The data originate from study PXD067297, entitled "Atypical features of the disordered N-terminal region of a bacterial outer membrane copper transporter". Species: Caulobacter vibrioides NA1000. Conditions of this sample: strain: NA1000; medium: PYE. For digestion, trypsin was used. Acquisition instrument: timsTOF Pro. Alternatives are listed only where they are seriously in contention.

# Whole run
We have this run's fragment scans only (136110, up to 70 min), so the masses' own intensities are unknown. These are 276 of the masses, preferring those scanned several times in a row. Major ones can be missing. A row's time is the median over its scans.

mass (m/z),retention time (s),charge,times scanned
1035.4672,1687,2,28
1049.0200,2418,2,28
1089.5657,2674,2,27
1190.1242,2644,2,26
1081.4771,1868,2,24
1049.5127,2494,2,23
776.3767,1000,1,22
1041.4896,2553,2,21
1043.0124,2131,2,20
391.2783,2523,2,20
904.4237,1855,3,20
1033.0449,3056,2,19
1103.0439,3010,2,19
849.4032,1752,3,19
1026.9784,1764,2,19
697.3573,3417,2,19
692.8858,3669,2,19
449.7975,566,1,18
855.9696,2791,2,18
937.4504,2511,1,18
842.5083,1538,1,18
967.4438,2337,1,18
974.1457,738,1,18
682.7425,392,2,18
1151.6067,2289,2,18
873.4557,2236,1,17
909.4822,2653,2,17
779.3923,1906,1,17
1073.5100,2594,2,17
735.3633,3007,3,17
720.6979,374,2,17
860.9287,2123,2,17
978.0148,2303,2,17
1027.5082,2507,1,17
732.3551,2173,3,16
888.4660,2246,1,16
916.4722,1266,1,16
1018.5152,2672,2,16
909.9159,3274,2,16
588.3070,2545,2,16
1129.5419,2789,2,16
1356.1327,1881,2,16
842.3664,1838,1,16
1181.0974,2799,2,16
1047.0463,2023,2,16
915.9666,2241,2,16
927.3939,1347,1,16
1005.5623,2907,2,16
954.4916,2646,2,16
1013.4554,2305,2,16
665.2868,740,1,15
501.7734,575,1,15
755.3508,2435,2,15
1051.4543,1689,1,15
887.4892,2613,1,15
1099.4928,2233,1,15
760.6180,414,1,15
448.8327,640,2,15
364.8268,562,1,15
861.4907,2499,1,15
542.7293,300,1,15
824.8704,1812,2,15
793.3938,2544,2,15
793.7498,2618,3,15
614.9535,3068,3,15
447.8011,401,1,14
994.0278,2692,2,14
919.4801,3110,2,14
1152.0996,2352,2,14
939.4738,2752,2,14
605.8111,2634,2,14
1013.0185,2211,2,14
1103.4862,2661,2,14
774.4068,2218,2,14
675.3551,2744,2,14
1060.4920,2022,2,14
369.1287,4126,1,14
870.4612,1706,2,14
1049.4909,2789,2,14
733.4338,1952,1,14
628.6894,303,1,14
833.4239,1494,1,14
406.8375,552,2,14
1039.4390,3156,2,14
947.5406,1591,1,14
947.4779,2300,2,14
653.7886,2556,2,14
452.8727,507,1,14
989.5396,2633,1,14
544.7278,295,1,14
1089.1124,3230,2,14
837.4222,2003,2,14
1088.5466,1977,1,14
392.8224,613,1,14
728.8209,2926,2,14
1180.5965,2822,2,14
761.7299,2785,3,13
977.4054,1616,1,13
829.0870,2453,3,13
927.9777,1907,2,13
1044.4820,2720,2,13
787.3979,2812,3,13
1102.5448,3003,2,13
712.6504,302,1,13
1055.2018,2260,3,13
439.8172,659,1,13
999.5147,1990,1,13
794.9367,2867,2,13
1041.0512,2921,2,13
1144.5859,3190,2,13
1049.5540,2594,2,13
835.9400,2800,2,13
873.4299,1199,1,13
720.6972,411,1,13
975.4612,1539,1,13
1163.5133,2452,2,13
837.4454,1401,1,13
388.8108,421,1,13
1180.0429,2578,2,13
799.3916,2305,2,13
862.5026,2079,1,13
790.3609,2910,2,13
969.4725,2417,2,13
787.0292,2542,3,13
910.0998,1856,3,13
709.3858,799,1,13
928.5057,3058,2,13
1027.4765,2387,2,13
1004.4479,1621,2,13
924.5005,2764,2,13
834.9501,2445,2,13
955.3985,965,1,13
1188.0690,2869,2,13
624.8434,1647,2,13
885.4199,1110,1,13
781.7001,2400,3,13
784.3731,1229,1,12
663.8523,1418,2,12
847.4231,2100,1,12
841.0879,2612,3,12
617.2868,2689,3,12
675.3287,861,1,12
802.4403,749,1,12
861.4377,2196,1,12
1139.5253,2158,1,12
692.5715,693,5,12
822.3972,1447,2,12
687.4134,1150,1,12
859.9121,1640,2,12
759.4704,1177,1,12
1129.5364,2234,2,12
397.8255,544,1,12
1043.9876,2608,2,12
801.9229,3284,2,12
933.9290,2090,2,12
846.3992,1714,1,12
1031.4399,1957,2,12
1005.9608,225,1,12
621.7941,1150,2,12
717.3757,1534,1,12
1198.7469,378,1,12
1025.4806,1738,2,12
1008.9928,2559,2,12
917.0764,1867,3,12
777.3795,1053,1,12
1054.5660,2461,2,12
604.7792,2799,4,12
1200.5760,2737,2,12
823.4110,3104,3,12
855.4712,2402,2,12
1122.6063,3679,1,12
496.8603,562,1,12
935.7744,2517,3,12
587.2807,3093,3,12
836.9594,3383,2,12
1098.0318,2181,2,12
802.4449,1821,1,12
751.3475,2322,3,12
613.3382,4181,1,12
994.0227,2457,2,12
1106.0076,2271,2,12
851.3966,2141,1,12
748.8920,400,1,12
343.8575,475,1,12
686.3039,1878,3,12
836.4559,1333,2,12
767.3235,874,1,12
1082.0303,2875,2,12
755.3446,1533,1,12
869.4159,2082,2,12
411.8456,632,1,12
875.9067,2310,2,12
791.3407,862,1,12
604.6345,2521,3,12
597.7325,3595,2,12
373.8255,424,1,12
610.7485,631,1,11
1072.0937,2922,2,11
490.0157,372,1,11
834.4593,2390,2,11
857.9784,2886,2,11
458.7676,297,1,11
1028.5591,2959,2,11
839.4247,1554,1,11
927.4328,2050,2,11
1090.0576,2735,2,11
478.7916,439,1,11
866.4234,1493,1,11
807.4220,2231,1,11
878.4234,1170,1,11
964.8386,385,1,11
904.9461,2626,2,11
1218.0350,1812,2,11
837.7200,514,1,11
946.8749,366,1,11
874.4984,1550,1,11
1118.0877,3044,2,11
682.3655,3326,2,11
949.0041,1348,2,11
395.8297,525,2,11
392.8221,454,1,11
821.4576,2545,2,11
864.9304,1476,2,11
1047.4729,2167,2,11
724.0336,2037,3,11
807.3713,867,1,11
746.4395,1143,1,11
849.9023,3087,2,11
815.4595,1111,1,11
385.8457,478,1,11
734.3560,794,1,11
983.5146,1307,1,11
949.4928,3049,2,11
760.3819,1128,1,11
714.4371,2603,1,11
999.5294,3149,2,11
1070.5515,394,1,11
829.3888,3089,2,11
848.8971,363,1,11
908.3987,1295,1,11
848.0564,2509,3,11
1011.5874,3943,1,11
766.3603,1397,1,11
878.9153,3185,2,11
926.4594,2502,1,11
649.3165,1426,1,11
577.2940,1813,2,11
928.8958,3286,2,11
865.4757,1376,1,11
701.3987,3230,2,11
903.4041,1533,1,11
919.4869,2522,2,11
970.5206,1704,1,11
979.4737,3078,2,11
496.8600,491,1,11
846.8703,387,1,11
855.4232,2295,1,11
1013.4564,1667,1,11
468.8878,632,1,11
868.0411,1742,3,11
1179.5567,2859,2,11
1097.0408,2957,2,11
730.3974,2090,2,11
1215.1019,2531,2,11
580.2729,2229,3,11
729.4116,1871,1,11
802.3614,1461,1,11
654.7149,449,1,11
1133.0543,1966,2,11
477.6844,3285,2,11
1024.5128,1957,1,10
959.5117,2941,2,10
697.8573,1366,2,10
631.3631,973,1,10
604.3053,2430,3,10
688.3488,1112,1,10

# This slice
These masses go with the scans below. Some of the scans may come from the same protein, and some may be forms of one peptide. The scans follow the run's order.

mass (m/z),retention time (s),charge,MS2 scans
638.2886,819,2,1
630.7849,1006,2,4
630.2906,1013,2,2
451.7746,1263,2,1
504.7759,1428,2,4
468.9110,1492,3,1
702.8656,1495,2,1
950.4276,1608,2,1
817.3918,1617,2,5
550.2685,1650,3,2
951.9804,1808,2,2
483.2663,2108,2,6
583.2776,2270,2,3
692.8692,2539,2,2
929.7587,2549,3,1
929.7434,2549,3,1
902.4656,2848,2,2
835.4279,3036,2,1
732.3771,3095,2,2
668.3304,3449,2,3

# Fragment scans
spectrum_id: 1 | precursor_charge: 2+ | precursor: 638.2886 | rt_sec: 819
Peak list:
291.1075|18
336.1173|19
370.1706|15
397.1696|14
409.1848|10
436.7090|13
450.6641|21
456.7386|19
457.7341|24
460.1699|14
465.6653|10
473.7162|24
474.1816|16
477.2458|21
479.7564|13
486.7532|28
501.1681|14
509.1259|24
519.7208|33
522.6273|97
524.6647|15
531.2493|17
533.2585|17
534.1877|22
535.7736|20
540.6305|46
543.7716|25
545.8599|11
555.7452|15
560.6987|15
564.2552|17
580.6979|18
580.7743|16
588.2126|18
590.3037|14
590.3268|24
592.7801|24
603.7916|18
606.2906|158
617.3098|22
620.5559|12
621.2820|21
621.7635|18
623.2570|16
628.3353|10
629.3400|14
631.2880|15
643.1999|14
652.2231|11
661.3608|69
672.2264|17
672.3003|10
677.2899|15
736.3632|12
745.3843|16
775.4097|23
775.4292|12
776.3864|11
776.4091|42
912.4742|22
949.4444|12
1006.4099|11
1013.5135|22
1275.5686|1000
Matched peaks: a3 = 336.12, y8++ = 456.74, y4 = 477.25, b4 = 501.17, y10++ = 580.77, y5 = 590.33, precursor-CH4SO++ = 606.29, y6 = 661.36, y7 = 775.41, y8 = 912.47, y9 = 1013.51, precursor = 1275.57
Possible identities:
#1 DM[+15.9949]THNAISNTR | 90%
From: TonB-dependent outer membrane receptor (CCNA_01034, A0A0H3C8G9)

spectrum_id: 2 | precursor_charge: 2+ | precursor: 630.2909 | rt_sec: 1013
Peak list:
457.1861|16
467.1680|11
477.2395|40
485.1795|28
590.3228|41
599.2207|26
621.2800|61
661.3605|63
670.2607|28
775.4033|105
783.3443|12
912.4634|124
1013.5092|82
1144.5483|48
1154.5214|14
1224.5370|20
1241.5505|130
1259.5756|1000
Compared with scan 1, this peptide measures about 16.00 Da lighter. Shared peaks include scan 1's y4, y5, y6, y7, y8 and y9. Shifted by that mass: scan 1's b4 to 485.18.
Matched peaks: a4 = 457.19, b4-H2O = 467.17, y4 = 477.24, b4 = 485.18, y5 = 590.32, b5 = 599.22, precursor-H2O++ = 621.28, y6 = 661.36, b6 = 670.26, y7 = 775.40, b7 = 783.34, y8 = 912.46, y9 = 1013.51, y10 = 1144.55, precursor = 1259.58
Possible identities:
#1 DMTHNAISNTR | 99%
From: TonB-dependent outer membrane receptor (CCNA_01034, A0A0H3C8G9)

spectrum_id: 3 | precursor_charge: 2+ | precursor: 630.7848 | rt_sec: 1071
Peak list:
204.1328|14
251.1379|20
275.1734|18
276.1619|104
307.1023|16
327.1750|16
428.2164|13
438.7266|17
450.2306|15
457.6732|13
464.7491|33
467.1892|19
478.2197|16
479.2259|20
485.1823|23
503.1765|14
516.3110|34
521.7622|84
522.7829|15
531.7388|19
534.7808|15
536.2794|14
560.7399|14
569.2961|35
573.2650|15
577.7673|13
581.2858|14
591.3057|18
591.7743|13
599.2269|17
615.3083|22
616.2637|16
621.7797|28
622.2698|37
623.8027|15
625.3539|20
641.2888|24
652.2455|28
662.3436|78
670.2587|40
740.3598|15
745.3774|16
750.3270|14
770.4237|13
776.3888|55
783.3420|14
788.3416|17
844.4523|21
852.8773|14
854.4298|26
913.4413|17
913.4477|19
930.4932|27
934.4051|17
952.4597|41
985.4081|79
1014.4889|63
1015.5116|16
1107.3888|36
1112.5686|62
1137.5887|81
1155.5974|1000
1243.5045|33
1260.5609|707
Against scan 2, this peptide measures about 0.99 Da heavier. The peaks in common include that scan's b4, b5, b6 and b7. Moved by the same mass: that scan's y4 to 478.22, y5 to 591.31, y6 to 662.34, y7 to 776.39, y8 to 913.45.
Matched peaks: y2 = 276.16, y4 = 478.22, b4 = 485.18, y10++ = 573.27, y5 = 591.31, b5 = 599.23, precursor-H2O++ = 621.78, precursor-NH3++ = 622.27, b6-H2O = 652.25, y6 = 662.34, b6 = 670.26, y7 = 776.39, b7 = 783.34, y8 = 913.45, b9 = 985.41, y9 = 1014.49, precursor = 1260.56
Possible identities:
#1 DMTHNAISN[+0.9840]TR | 98%
From: TonB-dependent outer membrane receptor (CCNA_01034, A0A0H3C8G9)

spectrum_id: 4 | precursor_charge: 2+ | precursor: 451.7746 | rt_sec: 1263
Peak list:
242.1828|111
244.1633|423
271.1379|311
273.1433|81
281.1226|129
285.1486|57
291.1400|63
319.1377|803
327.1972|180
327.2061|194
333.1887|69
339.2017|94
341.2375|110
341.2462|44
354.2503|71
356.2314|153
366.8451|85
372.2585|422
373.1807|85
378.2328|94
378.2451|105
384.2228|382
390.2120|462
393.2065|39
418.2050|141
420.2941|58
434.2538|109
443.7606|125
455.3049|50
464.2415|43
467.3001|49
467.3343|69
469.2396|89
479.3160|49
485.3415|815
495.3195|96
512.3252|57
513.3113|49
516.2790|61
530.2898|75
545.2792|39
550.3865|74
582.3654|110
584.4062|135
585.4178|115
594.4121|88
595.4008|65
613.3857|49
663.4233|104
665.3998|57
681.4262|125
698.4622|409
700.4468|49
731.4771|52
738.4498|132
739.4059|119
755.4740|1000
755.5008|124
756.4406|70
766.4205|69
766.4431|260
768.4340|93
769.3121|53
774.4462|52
Matched peaks: internal LK = 242.18, y2 = 244.16, internal GNV = 271.14, a3 = 291.14, b3 = 319.14, y3-H2O = 354.25, y3 = 372.26, y7++ = 378.25, internal GNVL = 384.22, a4 = 390.21, b4 = 418.21, y4-H2O = 467.33, y4 = 485.34, y5 = 584.41, y6-NH3 = 681.43, y6 = 698.46, y7-NH3 = 738.45, b7-NH3 = 739.41, y7 = 755.47, b7 = 756.44
Possible identities:
#1 FGNVLKPK | 99%
From: TonB-dependent outer membrane receptor (CCNA_01034, A0A0H3C8G9)

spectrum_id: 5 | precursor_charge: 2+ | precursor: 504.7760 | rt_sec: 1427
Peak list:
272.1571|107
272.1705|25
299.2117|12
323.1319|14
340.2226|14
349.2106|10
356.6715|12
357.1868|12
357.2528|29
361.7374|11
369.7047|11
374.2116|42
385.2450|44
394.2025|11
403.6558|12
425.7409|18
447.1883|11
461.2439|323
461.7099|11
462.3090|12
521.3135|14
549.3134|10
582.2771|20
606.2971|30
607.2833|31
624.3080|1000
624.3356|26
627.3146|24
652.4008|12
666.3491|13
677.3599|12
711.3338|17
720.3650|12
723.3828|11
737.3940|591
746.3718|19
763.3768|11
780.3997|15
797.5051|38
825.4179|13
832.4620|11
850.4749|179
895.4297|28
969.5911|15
Matched peaks: b3 = 272.16, y3-NH3 = 357.19, y3 = 374.21, b4 = 385.25, y7++ = 425.74, y4 = 461.24, y5-H2O = 606.30, y5-NH3 = 607.28, y5 = 624.31, y6-NH3 = 720.37, y6 = 737.39, b7-NH3 = 746.37, y7-H2O = 832.46, y7 = 850.47
Possible identities:
#1 SALLYSQAR | 99%
From: TonB-dependent outer membrane receptor (CCNA_01034, A0A0H3C8G9)

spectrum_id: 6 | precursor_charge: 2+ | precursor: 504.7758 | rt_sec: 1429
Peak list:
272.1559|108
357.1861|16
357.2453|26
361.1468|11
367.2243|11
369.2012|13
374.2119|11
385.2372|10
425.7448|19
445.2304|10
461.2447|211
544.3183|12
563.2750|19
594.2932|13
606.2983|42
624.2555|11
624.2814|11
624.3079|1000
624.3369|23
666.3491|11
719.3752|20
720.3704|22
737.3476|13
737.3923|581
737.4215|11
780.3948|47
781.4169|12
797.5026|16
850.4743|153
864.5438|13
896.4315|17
The same precursor as scan 5 and at about the same time. Recurring here: scan 5's b3, b4, y3, y4, y5, y6, y7 and y7++.
Matched peaks: b3 = 272.16, y3-NH3 = 357.19, a4 = 357.25, y6++ = 369.20, y3 = 374.21, b4 = 385.24, y7++ = 425.74, y4 = 461.24, y5-H2O = 606.30, y5 = 624.31, y6-H2O = 719.38, y6-NH3 = 720.37, y6 = 737.39, y7 = 850.47
Possible identities:
#1 SALLYSQAR | 99%
From: TonB-dependent outer membrane receptor (CCNA_01034, A0A0H3C8G9)

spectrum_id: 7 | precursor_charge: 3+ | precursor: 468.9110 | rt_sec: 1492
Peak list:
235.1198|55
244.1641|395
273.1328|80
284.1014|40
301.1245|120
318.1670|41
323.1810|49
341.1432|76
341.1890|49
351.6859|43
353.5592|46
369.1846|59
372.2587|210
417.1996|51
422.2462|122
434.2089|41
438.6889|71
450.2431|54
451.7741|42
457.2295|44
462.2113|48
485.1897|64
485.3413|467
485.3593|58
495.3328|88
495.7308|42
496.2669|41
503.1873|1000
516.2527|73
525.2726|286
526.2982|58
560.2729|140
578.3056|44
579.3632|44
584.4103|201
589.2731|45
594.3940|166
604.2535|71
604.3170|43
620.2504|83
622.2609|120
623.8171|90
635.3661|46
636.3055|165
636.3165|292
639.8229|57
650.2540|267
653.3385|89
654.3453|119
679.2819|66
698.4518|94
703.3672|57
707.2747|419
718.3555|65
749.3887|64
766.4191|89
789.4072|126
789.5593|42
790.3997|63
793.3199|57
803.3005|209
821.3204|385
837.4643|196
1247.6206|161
Relative to scan 4, this peptide measures about 502.18 Da heavier. Recurring here: scan 4's y2, y3, y4, y5 and y6. Shifted by that mass: scan 4's b3 to 821.32 (b7 here).
Matched peaks: y2 = 244.16, a2 = 273.13, b2 = 301.12, y3 = 372.26, y8++ = 451.77, y4 = 485.34, b4 = 503.19, y5 = 584.41, a5 = 622.26, b5 = 650.25, a6 = 679.28, y6 = 698.45, b6 = 707.27, a7 = 793.32, b7-H2O = 803.30, b7 = 821.32
Possible identities:
#1 HYSDFGNVLKPK | 99%
From: TonB-dependent outer membrane receptor (CCNA_01034, A0A0H3C8G9)

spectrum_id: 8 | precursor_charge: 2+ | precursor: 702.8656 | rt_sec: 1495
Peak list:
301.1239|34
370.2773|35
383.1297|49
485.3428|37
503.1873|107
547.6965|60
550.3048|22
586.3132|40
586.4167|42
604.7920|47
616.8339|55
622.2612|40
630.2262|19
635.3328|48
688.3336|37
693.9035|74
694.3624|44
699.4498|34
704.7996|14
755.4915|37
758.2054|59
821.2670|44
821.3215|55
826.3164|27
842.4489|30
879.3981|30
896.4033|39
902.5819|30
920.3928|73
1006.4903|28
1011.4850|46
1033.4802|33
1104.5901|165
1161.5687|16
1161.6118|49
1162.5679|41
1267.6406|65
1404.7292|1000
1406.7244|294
Same neutral mass as scan 7, at another charge and at about the same time. Shared peaks include scan 7's b2, b4, b7 and y4.
Matched peaks: b2 = 301.12, y4 = 485.34, b4 = 503.19, precursor-NH3++ = 694.36, y7 = 755.49, b7 = 821.32, b8 = 920.39, b9 = 1033.48, y10 = 1104.59, b10 = 1161.57, precursor = 1404.73
Possible identities:
#1 HYSDFGNVLKPK | 99%
From: TonB-dependent outer membrane receptor (CCNA_01034, A0A0H3C8G9)

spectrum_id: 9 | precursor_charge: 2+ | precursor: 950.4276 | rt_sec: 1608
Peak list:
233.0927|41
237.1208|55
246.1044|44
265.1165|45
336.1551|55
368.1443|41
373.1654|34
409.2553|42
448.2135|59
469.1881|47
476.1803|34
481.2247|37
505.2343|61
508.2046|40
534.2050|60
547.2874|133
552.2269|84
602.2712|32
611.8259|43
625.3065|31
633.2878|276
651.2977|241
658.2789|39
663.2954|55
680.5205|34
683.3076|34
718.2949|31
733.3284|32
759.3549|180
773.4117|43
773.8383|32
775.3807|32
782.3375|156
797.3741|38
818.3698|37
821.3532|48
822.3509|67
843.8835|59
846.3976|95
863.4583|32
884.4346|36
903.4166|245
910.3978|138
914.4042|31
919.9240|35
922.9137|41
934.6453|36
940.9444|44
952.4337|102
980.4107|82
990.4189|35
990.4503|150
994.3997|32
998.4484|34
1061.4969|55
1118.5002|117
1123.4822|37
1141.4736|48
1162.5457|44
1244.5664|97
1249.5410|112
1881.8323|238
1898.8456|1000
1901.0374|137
Matched peaks: a2 = 237.12, b2 = 265.12, b3 = 336.16, y4 = 448.21, y5 = 547.29, b5 = 552.23, b6-H2O = 633.29, b6 = 651.30, y7 = 759.35, y16-H2O++ = 773.84, b7 = 782.34, y17++ = 818.37, b8-H2O = 821.35, y8 = 846.40, y9 = 903.42, b9 = 910.40, y10 = 990.45, y11 = 1061.50, y12 = 1118.50, b12-H2O = 1123.48, b12 = 1141.47, y13 = 1249.54
Possible identities:
#1 TYATDVMGASGSPDVSADR | 99%
From: TonB-dependent outer membrane receptor (CCNA_01034, A0A0H3C8G9)

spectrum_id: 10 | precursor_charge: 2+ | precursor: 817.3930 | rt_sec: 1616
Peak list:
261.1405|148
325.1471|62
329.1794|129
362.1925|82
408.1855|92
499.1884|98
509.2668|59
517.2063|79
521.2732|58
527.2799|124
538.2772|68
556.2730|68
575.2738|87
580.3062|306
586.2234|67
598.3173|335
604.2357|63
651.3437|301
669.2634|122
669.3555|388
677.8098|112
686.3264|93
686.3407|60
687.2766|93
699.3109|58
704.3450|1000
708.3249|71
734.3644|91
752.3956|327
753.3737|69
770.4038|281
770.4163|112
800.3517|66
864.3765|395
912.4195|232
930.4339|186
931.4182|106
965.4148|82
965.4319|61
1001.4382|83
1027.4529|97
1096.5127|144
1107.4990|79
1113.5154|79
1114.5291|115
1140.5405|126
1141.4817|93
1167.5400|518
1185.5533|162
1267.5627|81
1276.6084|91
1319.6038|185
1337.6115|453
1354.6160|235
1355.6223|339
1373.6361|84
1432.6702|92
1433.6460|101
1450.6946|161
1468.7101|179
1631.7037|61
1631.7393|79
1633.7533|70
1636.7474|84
Matched peaks: y2 = 261.14, b3 = 329.18, y3 = 362.19, b5-H2O = 509.27, b5 = 527.28, b6-H2O = 580.31, b6 = 598.32, b7-H2O = 651.34, b7 = 669.36, y7-H2O = 686.34, y7 = 704.35, b8-H2O = 752.40, b8-NH3 = 753.37, b8 = 770.40, y8 = 864.38, b9-H2O = 912.42, b9 = 930.43, y9 = 965.43, b11-H2O = 1096.51, y11 = 1107.50, b11 = 1114.53, b12-H2O = 1167.54, b12 = 1185.55, b14-H2O = 1355.62, b14 = 1373.64, b15-H2O = 1468.71
Possible identities:
#1 INTPTAATC[+57.0215]PSASTIE | 99%
From: TonB-dependent outer membrane receptor (CCNA_01034, A0A0H3C8G9)

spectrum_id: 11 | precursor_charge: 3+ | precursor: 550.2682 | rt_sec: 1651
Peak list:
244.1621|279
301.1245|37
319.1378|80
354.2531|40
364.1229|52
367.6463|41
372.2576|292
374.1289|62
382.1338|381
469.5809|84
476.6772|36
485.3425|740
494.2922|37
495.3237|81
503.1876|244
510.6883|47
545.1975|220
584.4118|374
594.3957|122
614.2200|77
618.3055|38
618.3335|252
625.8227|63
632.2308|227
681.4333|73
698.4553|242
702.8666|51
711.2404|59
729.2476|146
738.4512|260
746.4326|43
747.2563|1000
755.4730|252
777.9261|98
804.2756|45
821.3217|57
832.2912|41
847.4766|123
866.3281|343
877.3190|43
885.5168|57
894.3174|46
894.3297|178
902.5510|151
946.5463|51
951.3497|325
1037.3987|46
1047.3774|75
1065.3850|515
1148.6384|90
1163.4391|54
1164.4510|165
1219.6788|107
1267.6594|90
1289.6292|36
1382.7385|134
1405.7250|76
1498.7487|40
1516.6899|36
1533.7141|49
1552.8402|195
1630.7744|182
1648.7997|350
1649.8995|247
Against scan 8, this peptide measures about 244.07 Da heavier. Recurring here: that scan's y4. Moved by the same mass: that scan's b2 to 545.20 (b4 here), b4 to 747.26 (b6 here), b7 to 1065.39 (b9 here), b8 to 1164.45 (b10 here).
Matched peaks: y2 = 244.16, internal FGN = 319.14, b3-H2O = 364.12, y3 = 372.26, b6++ = 374.13, b3 = 382.13, y4 = 485.34, internal HYSD = 503.19, b4 = 545.20, y5 = 584.41, b5-H2O = 614.22, y11-NH3++ = 625.82, b5 = 632.23, y6-NH3 = 681.43, y6 = 698.46, y12++ = 702.87, b6-H2O = 729.25, y7-NH3 = 738.45, b6 = 747.26, y7 = 755.47, a7 = 866.33, y8-NH3 = 885.52, b7 = 894.33, y8 = 902.55, b8 = 951.35, a9 = 1037.40, b9-H2O = 1047.38, b9 = 1065.39, b10 = 1164.45, y11 = 1267.66, precursor = 1648.80
Possible identities:
#1 DEHYSDFGNVLKPK | 99%
From: TonB-dependent outer membrane receptor (CCNA_01034, A0A0H3C8G9)

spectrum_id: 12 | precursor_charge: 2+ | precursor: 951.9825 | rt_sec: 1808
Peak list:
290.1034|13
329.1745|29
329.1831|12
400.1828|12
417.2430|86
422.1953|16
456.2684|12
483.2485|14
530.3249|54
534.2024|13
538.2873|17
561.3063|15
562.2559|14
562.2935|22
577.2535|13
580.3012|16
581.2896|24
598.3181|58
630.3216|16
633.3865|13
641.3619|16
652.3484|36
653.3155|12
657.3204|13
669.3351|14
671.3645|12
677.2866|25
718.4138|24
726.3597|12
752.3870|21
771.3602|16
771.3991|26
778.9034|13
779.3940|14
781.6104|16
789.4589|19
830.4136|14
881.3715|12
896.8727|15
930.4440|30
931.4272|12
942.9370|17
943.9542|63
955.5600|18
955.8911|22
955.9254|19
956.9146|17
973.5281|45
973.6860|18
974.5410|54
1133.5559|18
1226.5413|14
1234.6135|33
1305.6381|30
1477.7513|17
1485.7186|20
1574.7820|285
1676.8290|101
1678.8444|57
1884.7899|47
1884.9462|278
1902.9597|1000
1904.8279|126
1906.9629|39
Relative to scan 10, the neutral mass is about 269.18 Da heavier. Shared peaks include scan 10's b3, b6 and b9. Moved by the same mass: scan 10's y2 to 530.32 (y4 here), y7 to 973.53 (y9 here), y8 to 1133.56 (y10 here), y9 to 1234.61 (y11 here).
Matched peaks: b3 = 329.18, y3 = 417.24, y4 = 530.32, b6-H2O = 580.30, b6-NH3 = 581.29, b6 = 598.32, y12++ = 653.32, y6 = 718.41, b8-H2O = 752.39, y15-H2O++ = 778.90, y15-NH3++ = 779.39, y7 = 789.46, b9 = 930.44, y9 = 973.53, y10 = 1133.56, y11 = 1234.61, y12 = 1305.64, y14 = 1477.75, y15 = 1574.78, precursor = 1902.96
Possible identities:
#1 INTPTAATC[+57.0215]PSASTIEIR | 99%
From: TonB-dependent outer membrane receptor (CCNA_01034, A0A0H3C8G9)

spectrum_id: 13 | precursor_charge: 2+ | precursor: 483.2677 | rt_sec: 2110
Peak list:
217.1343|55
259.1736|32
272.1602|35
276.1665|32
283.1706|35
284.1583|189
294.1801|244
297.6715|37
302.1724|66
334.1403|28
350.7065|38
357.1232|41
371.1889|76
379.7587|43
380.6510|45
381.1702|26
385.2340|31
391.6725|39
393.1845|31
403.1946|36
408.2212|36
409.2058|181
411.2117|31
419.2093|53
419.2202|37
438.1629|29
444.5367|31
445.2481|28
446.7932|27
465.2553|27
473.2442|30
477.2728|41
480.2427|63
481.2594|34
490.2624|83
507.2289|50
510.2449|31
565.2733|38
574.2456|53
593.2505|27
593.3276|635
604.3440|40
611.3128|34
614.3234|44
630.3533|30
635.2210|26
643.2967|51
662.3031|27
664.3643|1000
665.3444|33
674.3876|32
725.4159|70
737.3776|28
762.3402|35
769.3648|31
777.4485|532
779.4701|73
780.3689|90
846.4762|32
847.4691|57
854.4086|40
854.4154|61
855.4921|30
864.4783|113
Matched peaks: internal SLA = 272.16, b3-H2O = 284.16, y2 = 294.18, b3 = 302.17, internal ADF = 334.14, internal ALAD = 371.19, y3 = 409.21, y4 = 480.24, y5 = 593.33, y6 = 664.36, y7 = 777.45, y8-H2O = 846.48, y8 = 864.48
Possible identities:
#1 TSLALADFK | 99%
From: TonB-dependent outer membrane receptor (CCNA_01034, A0A0H3C8G9)

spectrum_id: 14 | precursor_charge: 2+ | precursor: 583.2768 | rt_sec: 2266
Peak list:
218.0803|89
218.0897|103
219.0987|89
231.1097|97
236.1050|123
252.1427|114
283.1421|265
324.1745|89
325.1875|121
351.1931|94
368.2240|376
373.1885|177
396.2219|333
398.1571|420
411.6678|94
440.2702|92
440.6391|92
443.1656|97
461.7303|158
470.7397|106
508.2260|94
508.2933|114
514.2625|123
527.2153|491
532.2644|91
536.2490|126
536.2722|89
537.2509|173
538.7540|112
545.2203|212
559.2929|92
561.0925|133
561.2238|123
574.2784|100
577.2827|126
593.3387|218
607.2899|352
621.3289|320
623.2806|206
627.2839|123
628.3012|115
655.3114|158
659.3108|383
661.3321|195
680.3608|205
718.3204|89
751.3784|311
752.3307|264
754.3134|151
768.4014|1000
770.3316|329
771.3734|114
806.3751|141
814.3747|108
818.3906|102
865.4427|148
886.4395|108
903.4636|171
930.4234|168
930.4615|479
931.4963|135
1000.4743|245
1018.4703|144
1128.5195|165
Matched peaks: b3 = 283.14, internal PNL = 325.19, b4 = 396.22, y3 = 398.16, y4-H2O = 527.22, internal PQFY = 536.25, y4 = 545.22, precursor-H2O++ = 574.28, a6 = 593.34, b6 = 621.33, internal PQFYS = 623.28, b7-NH3 = 751.38, y6-H2O = 752.33, b7 = 768.40, y6 = 770.33, b9-H2O = 1000.47
Possible identities:
#1 APNLPQFYSE | 40%
From: TonB-dependent outer membrane receptor (CCNA_01034, A0A0H3C8G9), if the peptide is right

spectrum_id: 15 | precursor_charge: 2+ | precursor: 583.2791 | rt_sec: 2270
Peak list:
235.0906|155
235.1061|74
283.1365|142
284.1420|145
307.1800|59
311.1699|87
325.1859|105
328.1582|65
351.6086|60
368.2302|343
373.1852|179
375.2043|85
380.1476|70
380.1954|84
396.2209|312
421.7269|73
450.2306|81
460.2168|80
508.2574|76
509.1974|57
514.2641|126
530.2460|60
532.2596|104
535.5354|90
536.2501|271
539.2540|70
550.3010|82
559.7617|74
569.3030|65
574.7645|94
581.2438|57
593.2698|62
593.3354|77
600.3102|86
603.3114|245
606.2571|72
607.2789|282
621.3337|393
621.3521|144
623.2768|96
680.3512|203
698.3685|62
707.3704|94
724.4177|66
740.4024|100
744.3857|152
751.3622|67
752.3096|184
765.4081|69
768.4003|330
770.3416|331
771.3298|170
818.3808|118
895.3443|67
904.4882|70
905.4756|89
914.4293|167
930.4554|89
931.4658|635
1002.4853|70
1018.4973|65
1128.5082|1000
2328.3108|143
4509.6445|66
Matched peaks: y2 = 235.09, b3 = 283.14, internal PNL = 325.19, a4 = 368.23, internal PQF = 373.19, y3-H2O = 380.15, b4 = 396.22, internal PQFY = 536.25, precursor-NH3++ = 574.76, a6 = 593.34, b6 = 621.33, internal PQFYS = 623.28, a7 = 740.40, b7 = 768.40, y6 = 770.34, b8-NH3 = 914.43, b8 = 931.47, b9 = 1018.50
Possible identities:
#1 APNLPQFYSE | 98%
From: TonB-dependent outer membrane receptor (CCNA_01034, A0A0H3C8G9)

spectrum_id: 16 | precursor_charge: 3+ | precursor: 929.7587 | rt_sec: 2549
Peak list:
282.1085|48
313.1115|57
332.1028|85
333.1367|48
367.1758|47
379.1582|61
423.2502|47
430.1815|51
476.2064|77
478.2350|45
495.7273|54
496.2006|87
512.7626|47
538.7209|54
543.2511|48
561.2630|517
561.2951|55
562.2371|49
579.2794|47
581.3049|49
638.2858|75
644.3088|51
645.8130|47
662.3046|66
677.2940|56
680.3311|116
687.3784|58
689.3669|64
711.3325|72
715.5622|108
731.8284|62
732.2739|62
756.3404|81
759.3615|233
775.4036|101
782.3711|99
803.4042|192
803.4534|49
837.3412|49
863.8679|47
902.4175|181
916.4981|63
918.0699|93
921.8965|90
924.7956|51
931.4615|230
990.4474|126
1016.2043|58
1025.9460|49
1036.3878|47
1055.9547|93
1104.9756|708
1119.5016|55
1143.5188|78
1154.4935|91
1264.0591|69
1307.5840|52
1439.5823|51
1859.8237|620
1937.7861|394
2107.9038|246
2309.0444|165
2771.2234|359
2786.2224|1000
Matched peaks: b3 = 379.16, y10++ = 495.73, b5-H2O = 561.26, b5-NH3 = 562.24, b5 = 579.28, y6-H2O = 644.31, y6 = 662.30, b6 = 680.33, y7 = 759.36, y17++ = 837.34, y10 = 990.45, y20++ = 1025.95, y22++ = 1104.98, y23++ = 1154.49, y19 = 1937.79, y21 = 2107.90
Possible identities:
#1 YTNTVTGLTYATDVM[+15.9949]GASGSPDVSADR with a sodium ion in place of a proton (+21.982 Da) (unlocalised) | 40%
From: TonB-dependent outer membrane receptor (CCNA_01034, A0A0H3C8G9), if the peptide is right

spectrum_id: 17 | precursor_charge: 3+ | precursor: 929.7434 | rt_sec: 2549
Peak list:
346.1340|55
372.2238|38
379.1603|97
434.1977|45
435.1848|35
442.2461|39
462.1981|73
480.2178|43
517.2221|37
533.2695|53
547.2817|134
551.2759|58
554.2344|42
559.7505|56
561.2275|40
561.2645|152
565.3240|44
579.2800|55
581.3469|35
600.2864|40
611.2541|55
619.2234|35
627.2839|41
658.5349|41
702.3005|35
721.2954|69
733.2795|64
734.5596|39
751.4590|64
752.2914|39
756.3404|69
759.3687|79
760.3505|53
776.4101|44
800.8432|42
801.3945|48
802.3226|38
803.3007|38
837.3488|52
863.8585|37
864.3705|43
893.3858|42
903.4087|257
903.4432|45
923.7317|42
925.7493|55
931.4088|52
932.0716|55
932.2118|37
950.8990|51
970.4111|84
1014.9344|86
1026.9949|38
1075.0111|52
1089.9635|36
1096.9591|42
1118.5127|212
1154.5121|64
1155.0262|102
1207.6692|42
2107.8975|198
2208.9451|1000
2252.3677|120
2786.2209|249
Matched peaks: b3 = 379.16, b4-H2O = 462.20, b4 = 480.22, y5 = 547.28, y12++ = 559.75, b5-H2O = 561.26, b5 = 579.28, y7 = 759.37, y17++ = 837.35, y9 = 903.41, precursor-H2O+++ = 923.73, y12 = 1118.51, y23++ = 1154.51, y21 = 2107.90, y22 = 2208.95
Possible identities:
#1 YTNTVTGLTYATDVMGASGSPDVSADR + a potassium ion in place of a proton (+37.956 Da) (site open) | 40%
From: TonB-dependent outer membrane receptor (CCNA_01034, A0A0H3C8G9), if the peptide is right

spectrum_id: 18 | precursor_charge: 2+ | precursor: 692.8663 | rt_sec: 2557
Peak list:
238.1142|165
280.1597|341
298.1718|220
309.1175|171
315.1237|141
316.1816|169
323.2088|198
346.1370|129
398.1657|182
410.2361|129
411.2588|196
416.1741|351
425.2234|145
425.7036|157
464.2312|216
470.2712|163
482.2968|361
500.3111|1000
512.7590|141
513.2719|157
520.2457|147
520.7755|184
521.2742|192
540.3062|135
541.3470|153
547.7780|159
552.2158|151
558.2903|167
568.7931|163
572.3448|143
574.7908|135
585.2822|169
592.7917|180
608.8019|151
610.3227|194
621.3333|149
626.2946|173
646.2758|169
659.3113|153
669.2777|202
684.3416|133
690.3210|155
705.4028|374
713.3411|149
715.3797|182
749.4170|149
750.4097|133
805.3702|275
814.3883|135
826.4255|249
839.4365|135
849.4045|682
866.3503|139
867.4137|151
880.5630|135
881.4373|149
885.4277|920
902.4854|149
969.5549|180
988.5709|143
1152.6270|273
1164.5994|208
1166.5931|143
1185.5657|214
Matched peaks: internal PLS = 298.17, b4-H2O = 398.17, internal PISI = 411.26, b4 = 416.17, y5-H2O = 482.30, b7 = 713.34, b8 = 814.39, b9-H2O = 867.41, b9 = 885.43, y10 = 969.55
Possible identities:
#1 EQSAPLSTAPISIA | 80%
From: TonB-dependent outer membrane receptor (CCNA_01034, A0A0H3C8G9), if the peptide is right

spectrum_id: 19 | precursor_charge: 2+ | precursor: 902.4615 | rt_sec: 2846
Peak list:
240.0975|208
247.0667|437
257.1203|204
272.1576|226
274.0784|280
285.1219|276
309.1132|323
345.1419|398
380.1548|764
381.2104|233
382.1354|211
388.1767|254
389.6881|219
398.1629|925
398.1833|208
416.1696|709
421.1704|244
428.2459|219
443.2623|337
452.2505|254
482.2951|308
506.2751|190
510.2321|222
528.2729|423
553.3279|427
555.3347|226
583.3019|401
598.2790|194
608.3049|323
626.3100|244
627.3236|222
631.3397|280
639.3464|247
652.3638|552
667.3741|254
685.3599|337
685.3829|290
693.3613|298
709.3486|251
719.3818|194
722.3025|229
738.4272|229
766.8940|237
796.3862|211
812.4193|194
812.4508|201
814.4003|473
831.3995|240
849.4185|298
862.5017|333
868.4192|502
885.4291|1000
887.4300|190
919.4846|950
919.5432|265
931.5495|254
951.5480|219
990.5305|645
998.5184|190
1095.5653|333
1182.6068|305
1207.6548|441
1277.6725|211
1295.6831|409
Matched peaks: b2-H2O = 240.10, internal SIA = 272.16, b3 = 345.14, b4-H2O = 398.16, b4 = 416.17, y4-NH3 = 421.17, internal PISIA = 482.30, b6-H2O = 608.30, b6 = 626.31, y7 = 709.35, b8-H2O = 796.39, b8 = 814.40, b9-NH3 = 868.42, b9 = 885.43, y9 = 919.48, y10 = 990.53, b11 = 1095.57, b12 = 1182.61, b13-H2O = 1277.67, b13 = 1295.68
Possible identities:
#1 EQSAPLSTAPISIAANAY | 90%
From: TonB-dependent outer membrane receptor (CCNA_01034, A0A0H3C8G9)

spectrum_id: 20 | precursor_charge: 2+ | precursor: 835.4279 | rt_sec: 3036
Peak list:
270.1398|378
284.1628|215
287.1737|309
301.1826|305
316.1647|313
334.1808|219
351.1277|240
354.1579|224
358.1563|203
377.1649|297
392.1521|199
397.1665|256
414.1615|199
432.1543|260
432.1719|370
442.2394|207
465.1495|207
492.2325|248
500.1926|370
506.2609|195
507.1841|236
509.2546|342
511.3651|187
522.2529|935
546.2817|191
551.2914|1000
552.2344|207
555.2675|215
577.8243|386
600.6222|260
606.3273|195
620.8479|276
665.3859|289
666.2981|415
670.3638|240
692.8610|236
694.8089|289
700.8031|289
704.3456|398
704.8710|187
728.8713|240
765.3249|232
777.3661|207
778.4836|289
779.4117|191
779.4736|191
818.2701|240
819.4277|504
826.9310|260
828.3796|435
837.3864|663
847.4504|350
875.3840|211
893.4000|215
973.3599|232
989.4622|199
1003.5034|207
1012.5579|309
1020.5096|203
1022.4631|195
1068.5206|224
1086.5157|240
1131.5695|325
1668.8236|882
Matched peaks: b4-H2O = 414.16, b4 = 432.17, y4 = 551.29, y11++ = 670.36, precursor-NH3++ = 826.93, b8-H2O = 875.38, b8 = 893.40, b9-NH3 = 989.46
Possible identities:
#1 SQDTINSFLINVYR | 45%
From: TonB-dependent outer membrane receptor (CCNA_01034, A0A0H3C8G9), if the peptide is right

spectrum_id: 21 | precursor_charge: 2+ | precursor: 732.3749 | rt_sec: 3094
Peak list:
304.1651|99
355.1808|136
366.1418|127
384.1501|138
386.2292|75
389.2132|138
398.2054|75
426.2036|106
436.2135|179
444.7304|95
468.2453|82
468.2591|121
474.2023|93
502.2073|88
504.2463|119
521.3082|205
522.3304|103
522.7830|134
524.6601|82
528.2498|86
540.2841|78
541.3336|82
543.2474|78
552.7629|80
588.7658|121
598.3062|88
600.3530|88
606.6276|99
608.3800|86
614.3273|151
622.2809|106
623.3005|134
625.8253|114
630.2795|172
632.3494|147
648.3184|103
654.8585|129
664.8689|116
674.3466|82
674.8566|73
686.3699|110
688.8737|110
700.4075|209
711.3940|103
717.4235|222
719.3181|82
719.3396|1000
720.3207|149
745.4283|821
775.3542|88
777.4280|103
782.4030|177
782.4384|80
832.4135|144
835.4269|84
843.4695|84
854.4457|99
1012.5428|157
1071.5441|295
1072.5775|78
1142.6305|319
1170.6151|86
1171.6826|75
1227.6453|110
Matched peaks: internal VGF = 304.17, internal PGGDV = 426.20, internal DLFQ = 504.25, b12++ = 614.33, y7 = 622.28, b5 = 632.35, y8 = 719.34, b6 = 745.43, y9 = 832.41, b10 = 1071.54, a11 = 1142.63, b11 = 1170.62, b12 = 1227.65
Possible identities:
#1 KDLFQLPGGDVGFA | 85%
From: TonB-dependent outer membrane receptor (CCNA_01034, A0A0H3C8G9)

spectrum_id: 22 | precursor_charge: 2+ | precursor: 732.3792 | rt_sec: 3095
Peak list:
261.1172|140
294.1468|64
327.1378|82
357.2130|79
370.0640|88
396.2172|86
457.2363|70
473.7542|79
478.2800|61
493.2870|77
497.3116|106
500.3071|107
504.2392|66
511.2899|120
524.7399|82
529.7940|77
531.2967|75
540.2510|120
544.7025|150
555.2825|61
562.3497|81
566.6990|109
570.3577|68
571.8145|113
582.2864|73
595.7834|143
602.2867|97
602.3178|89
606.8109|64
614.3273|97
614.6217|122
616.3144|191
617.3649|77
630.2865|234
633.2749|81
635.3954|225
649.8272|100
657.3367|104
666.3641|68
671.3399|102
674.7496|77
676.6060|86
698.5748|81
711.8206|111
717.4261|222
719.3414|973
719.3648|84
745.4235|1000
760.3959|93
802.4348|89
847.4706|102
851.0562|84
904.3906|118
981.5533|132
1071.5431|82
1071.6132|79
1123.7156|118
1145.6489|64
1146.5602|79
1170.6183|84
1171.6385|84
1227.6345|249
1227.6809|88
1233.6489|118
The same precursor as scan 21 and at about the same time. Shared peaks include scan 21's b6, b10, b11, b12, b12++ and y8.
Matched peaks: y3 = 294.15, b3 = 357.21, b12++ = 614.33, a6 = 717.43, y8 = 719.34, b6 = 745.42, b10 = 1071.54, b11 = 1170.62, b12 = 1227.63
Possible identities:
#1 KDLFQLPGGDVGFA | 60%
From: TonB-dependent outer membrane receptor (CCNA_01034, A0A0H3C8G9), if the peptide is right

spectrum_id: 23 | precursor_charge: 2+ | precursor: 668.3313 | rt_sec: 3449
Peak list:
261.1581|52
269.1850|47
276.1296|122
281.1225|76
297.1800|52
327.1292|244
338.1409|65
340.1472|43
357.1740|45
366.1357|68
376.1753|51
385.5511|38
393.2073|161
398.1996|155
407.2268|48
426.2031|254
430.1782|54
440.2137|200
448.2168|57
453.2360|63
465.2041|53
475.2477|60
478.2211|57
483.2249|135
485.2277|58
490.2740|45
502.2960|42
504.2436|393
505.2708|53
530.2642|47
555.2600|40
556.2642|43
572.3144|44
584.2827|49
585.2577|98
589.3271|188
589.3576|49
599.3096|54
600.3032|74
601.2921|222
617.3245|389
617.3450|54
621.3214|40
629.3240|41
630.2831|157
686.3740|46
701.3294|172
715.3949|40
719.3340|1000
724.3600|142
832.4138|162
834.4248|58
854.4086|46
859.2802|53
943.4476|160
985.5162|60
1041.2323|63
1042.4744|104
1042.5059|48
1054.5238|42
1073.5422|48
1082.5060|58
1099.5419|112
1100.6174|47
Against scan 21, this peptide measures about 128.09 Da lighter. Recurring here: scan 21's y8 and y9. Shifted by that mass: that scan's b10 to 943.45 (b9 here), b11 to 1042.51 (b10 here), b12 to 1099.54 (b11 here).
Matched peaks: internal LF = 261.16, internal PGGD = 327.13, y4 = 393.21, internal LFQL = 502.30, b4 = 504.24, a5 = 589.33, b5-H2O = 599.31, b5-NH3 = 600.30, b5 = 617.32, y8-H2O = 701.33, y8 = 719.33, y9 = 832.41, b9 = 943.45, b10 = 1042.51, b11-NH3 = 1082.51, b11 = 1099.54
Possible identities:
#1 DLFQLPGGDVGFA | 85%
From: TonB-dependent outer membrane receptor (CCNA_01034, A0A0H3C8G9)

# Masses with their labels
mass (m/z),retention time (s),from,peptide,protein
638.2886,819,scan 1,DM[+15.9949]THNAISNTR,TonB-dependent outer membrane receptor (A0A0H3C8G9)
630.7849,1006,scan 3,DMTHNAISN[+0.9840]TR,TonB-dependent outer membrane receptor (A0A0H3C8G9)
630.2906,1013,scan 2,DMTHNAISNTR,TonB-dependent outer membrane receptor (A0A0H3C8G9)
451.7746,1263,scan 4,FGNVLKPK,TonB-dependent outer membrane receptor (A0A0H3C8G9)
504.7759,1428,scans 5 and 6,SALLYSQAR,TonB-dependent outer membrane receptor (A0A0H3C8G9)
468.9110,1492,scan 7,HYSDFGNVLKPK,TonB-dependent outer membrane receptor (A0A0H3C8G9)
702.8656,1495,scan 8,HYSDFGNVLKPK,TonB-dependent outer membrane receptor (A0A0H3C8G9)
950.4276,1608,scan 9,TYATDVMGASGSPDVSADR,TonB-dependent outer membrane receptor (A0A0H3C8G9)
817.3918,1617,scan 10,INTPTAATC[+57.0215]PSASTIE,TonB-dependent outer membrane receptor (A0A0H3C8G9)
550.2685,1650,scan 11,DEHYSDFGNVLKPK,TonB-dependent outer membrane receptor (A0A0H3C8G9)
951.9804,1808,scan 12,INTPTAATC[+57.0215]PSASTIEIR,TonB-dependent outer membrane receptor (A0A0H3C8G9)
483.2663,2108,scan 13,TSLALADFK,TonB-dependent outer membrane receptor (A0A0H3C8G9)
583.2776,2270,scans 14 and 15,APNLPQFYSE,TonB-dependent outer membrane receptor (A0A0H3C8G9)
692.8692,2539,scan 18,EQSAPLSTAPISIA (uncertain),"TonB-dependent outer membrane receptor (A0A0H3C8G9), if the peptide is right"
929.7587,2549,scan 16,YTNTVTGLTYATDVM[+15.9949]GASGSPDVSADR + a sodium ion in place of a proton (+21.982 Da) (site open) (only a guess),"TonB-dependent outer membrane receptor (A0A0H3C8G9), if the peptide is right"
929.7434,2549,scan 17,"YTNTVTGLTYATDVMGASGSPDVSADR and a potassium ion in place of a proton (+37.956 Da), position not fixed by the fragments (only a guess)","TonB-dependent outer membrane receptor (A0A0H3C8G9), if the peptide is right"
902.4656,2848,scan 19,EQSAPLSTAPISIAANAY,TonB-dependent outer membrane receptor (A0A0H3C8G9)
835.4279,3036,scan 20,SQDTINSFLINVYR (only a guess),"TonB-dependent outer membrane receptor (A0A0H3C8G9), if the peptide is right"
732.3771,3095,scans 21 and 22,KDLFQLPGGDVGFA,TonB-dependent outer membrane receptor (A0A0H3C8G9)
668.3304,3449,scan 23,DLFQLPGGDVGFA,TonB-dependent outer membrane receptor (A0A0H3C8G9)

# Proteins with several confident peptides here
- Scans 1, 2, 3, 4, 5, 6, 7, 8, 9, 10, 11, 12, 13, 15, 19, 21 and 23: 13 peptides of TonB-dependent outer membrane receptor (CCNA_01034, A0A0H3C8G9). These scans cover residues 471-488, 559-567, 570-580, 630-638, 642-655, 687-705, 739-752, 775-784 and 800-817 of its 1094 residues. Scans 14, 16, 17, 18, 20 and 22 may belong here too.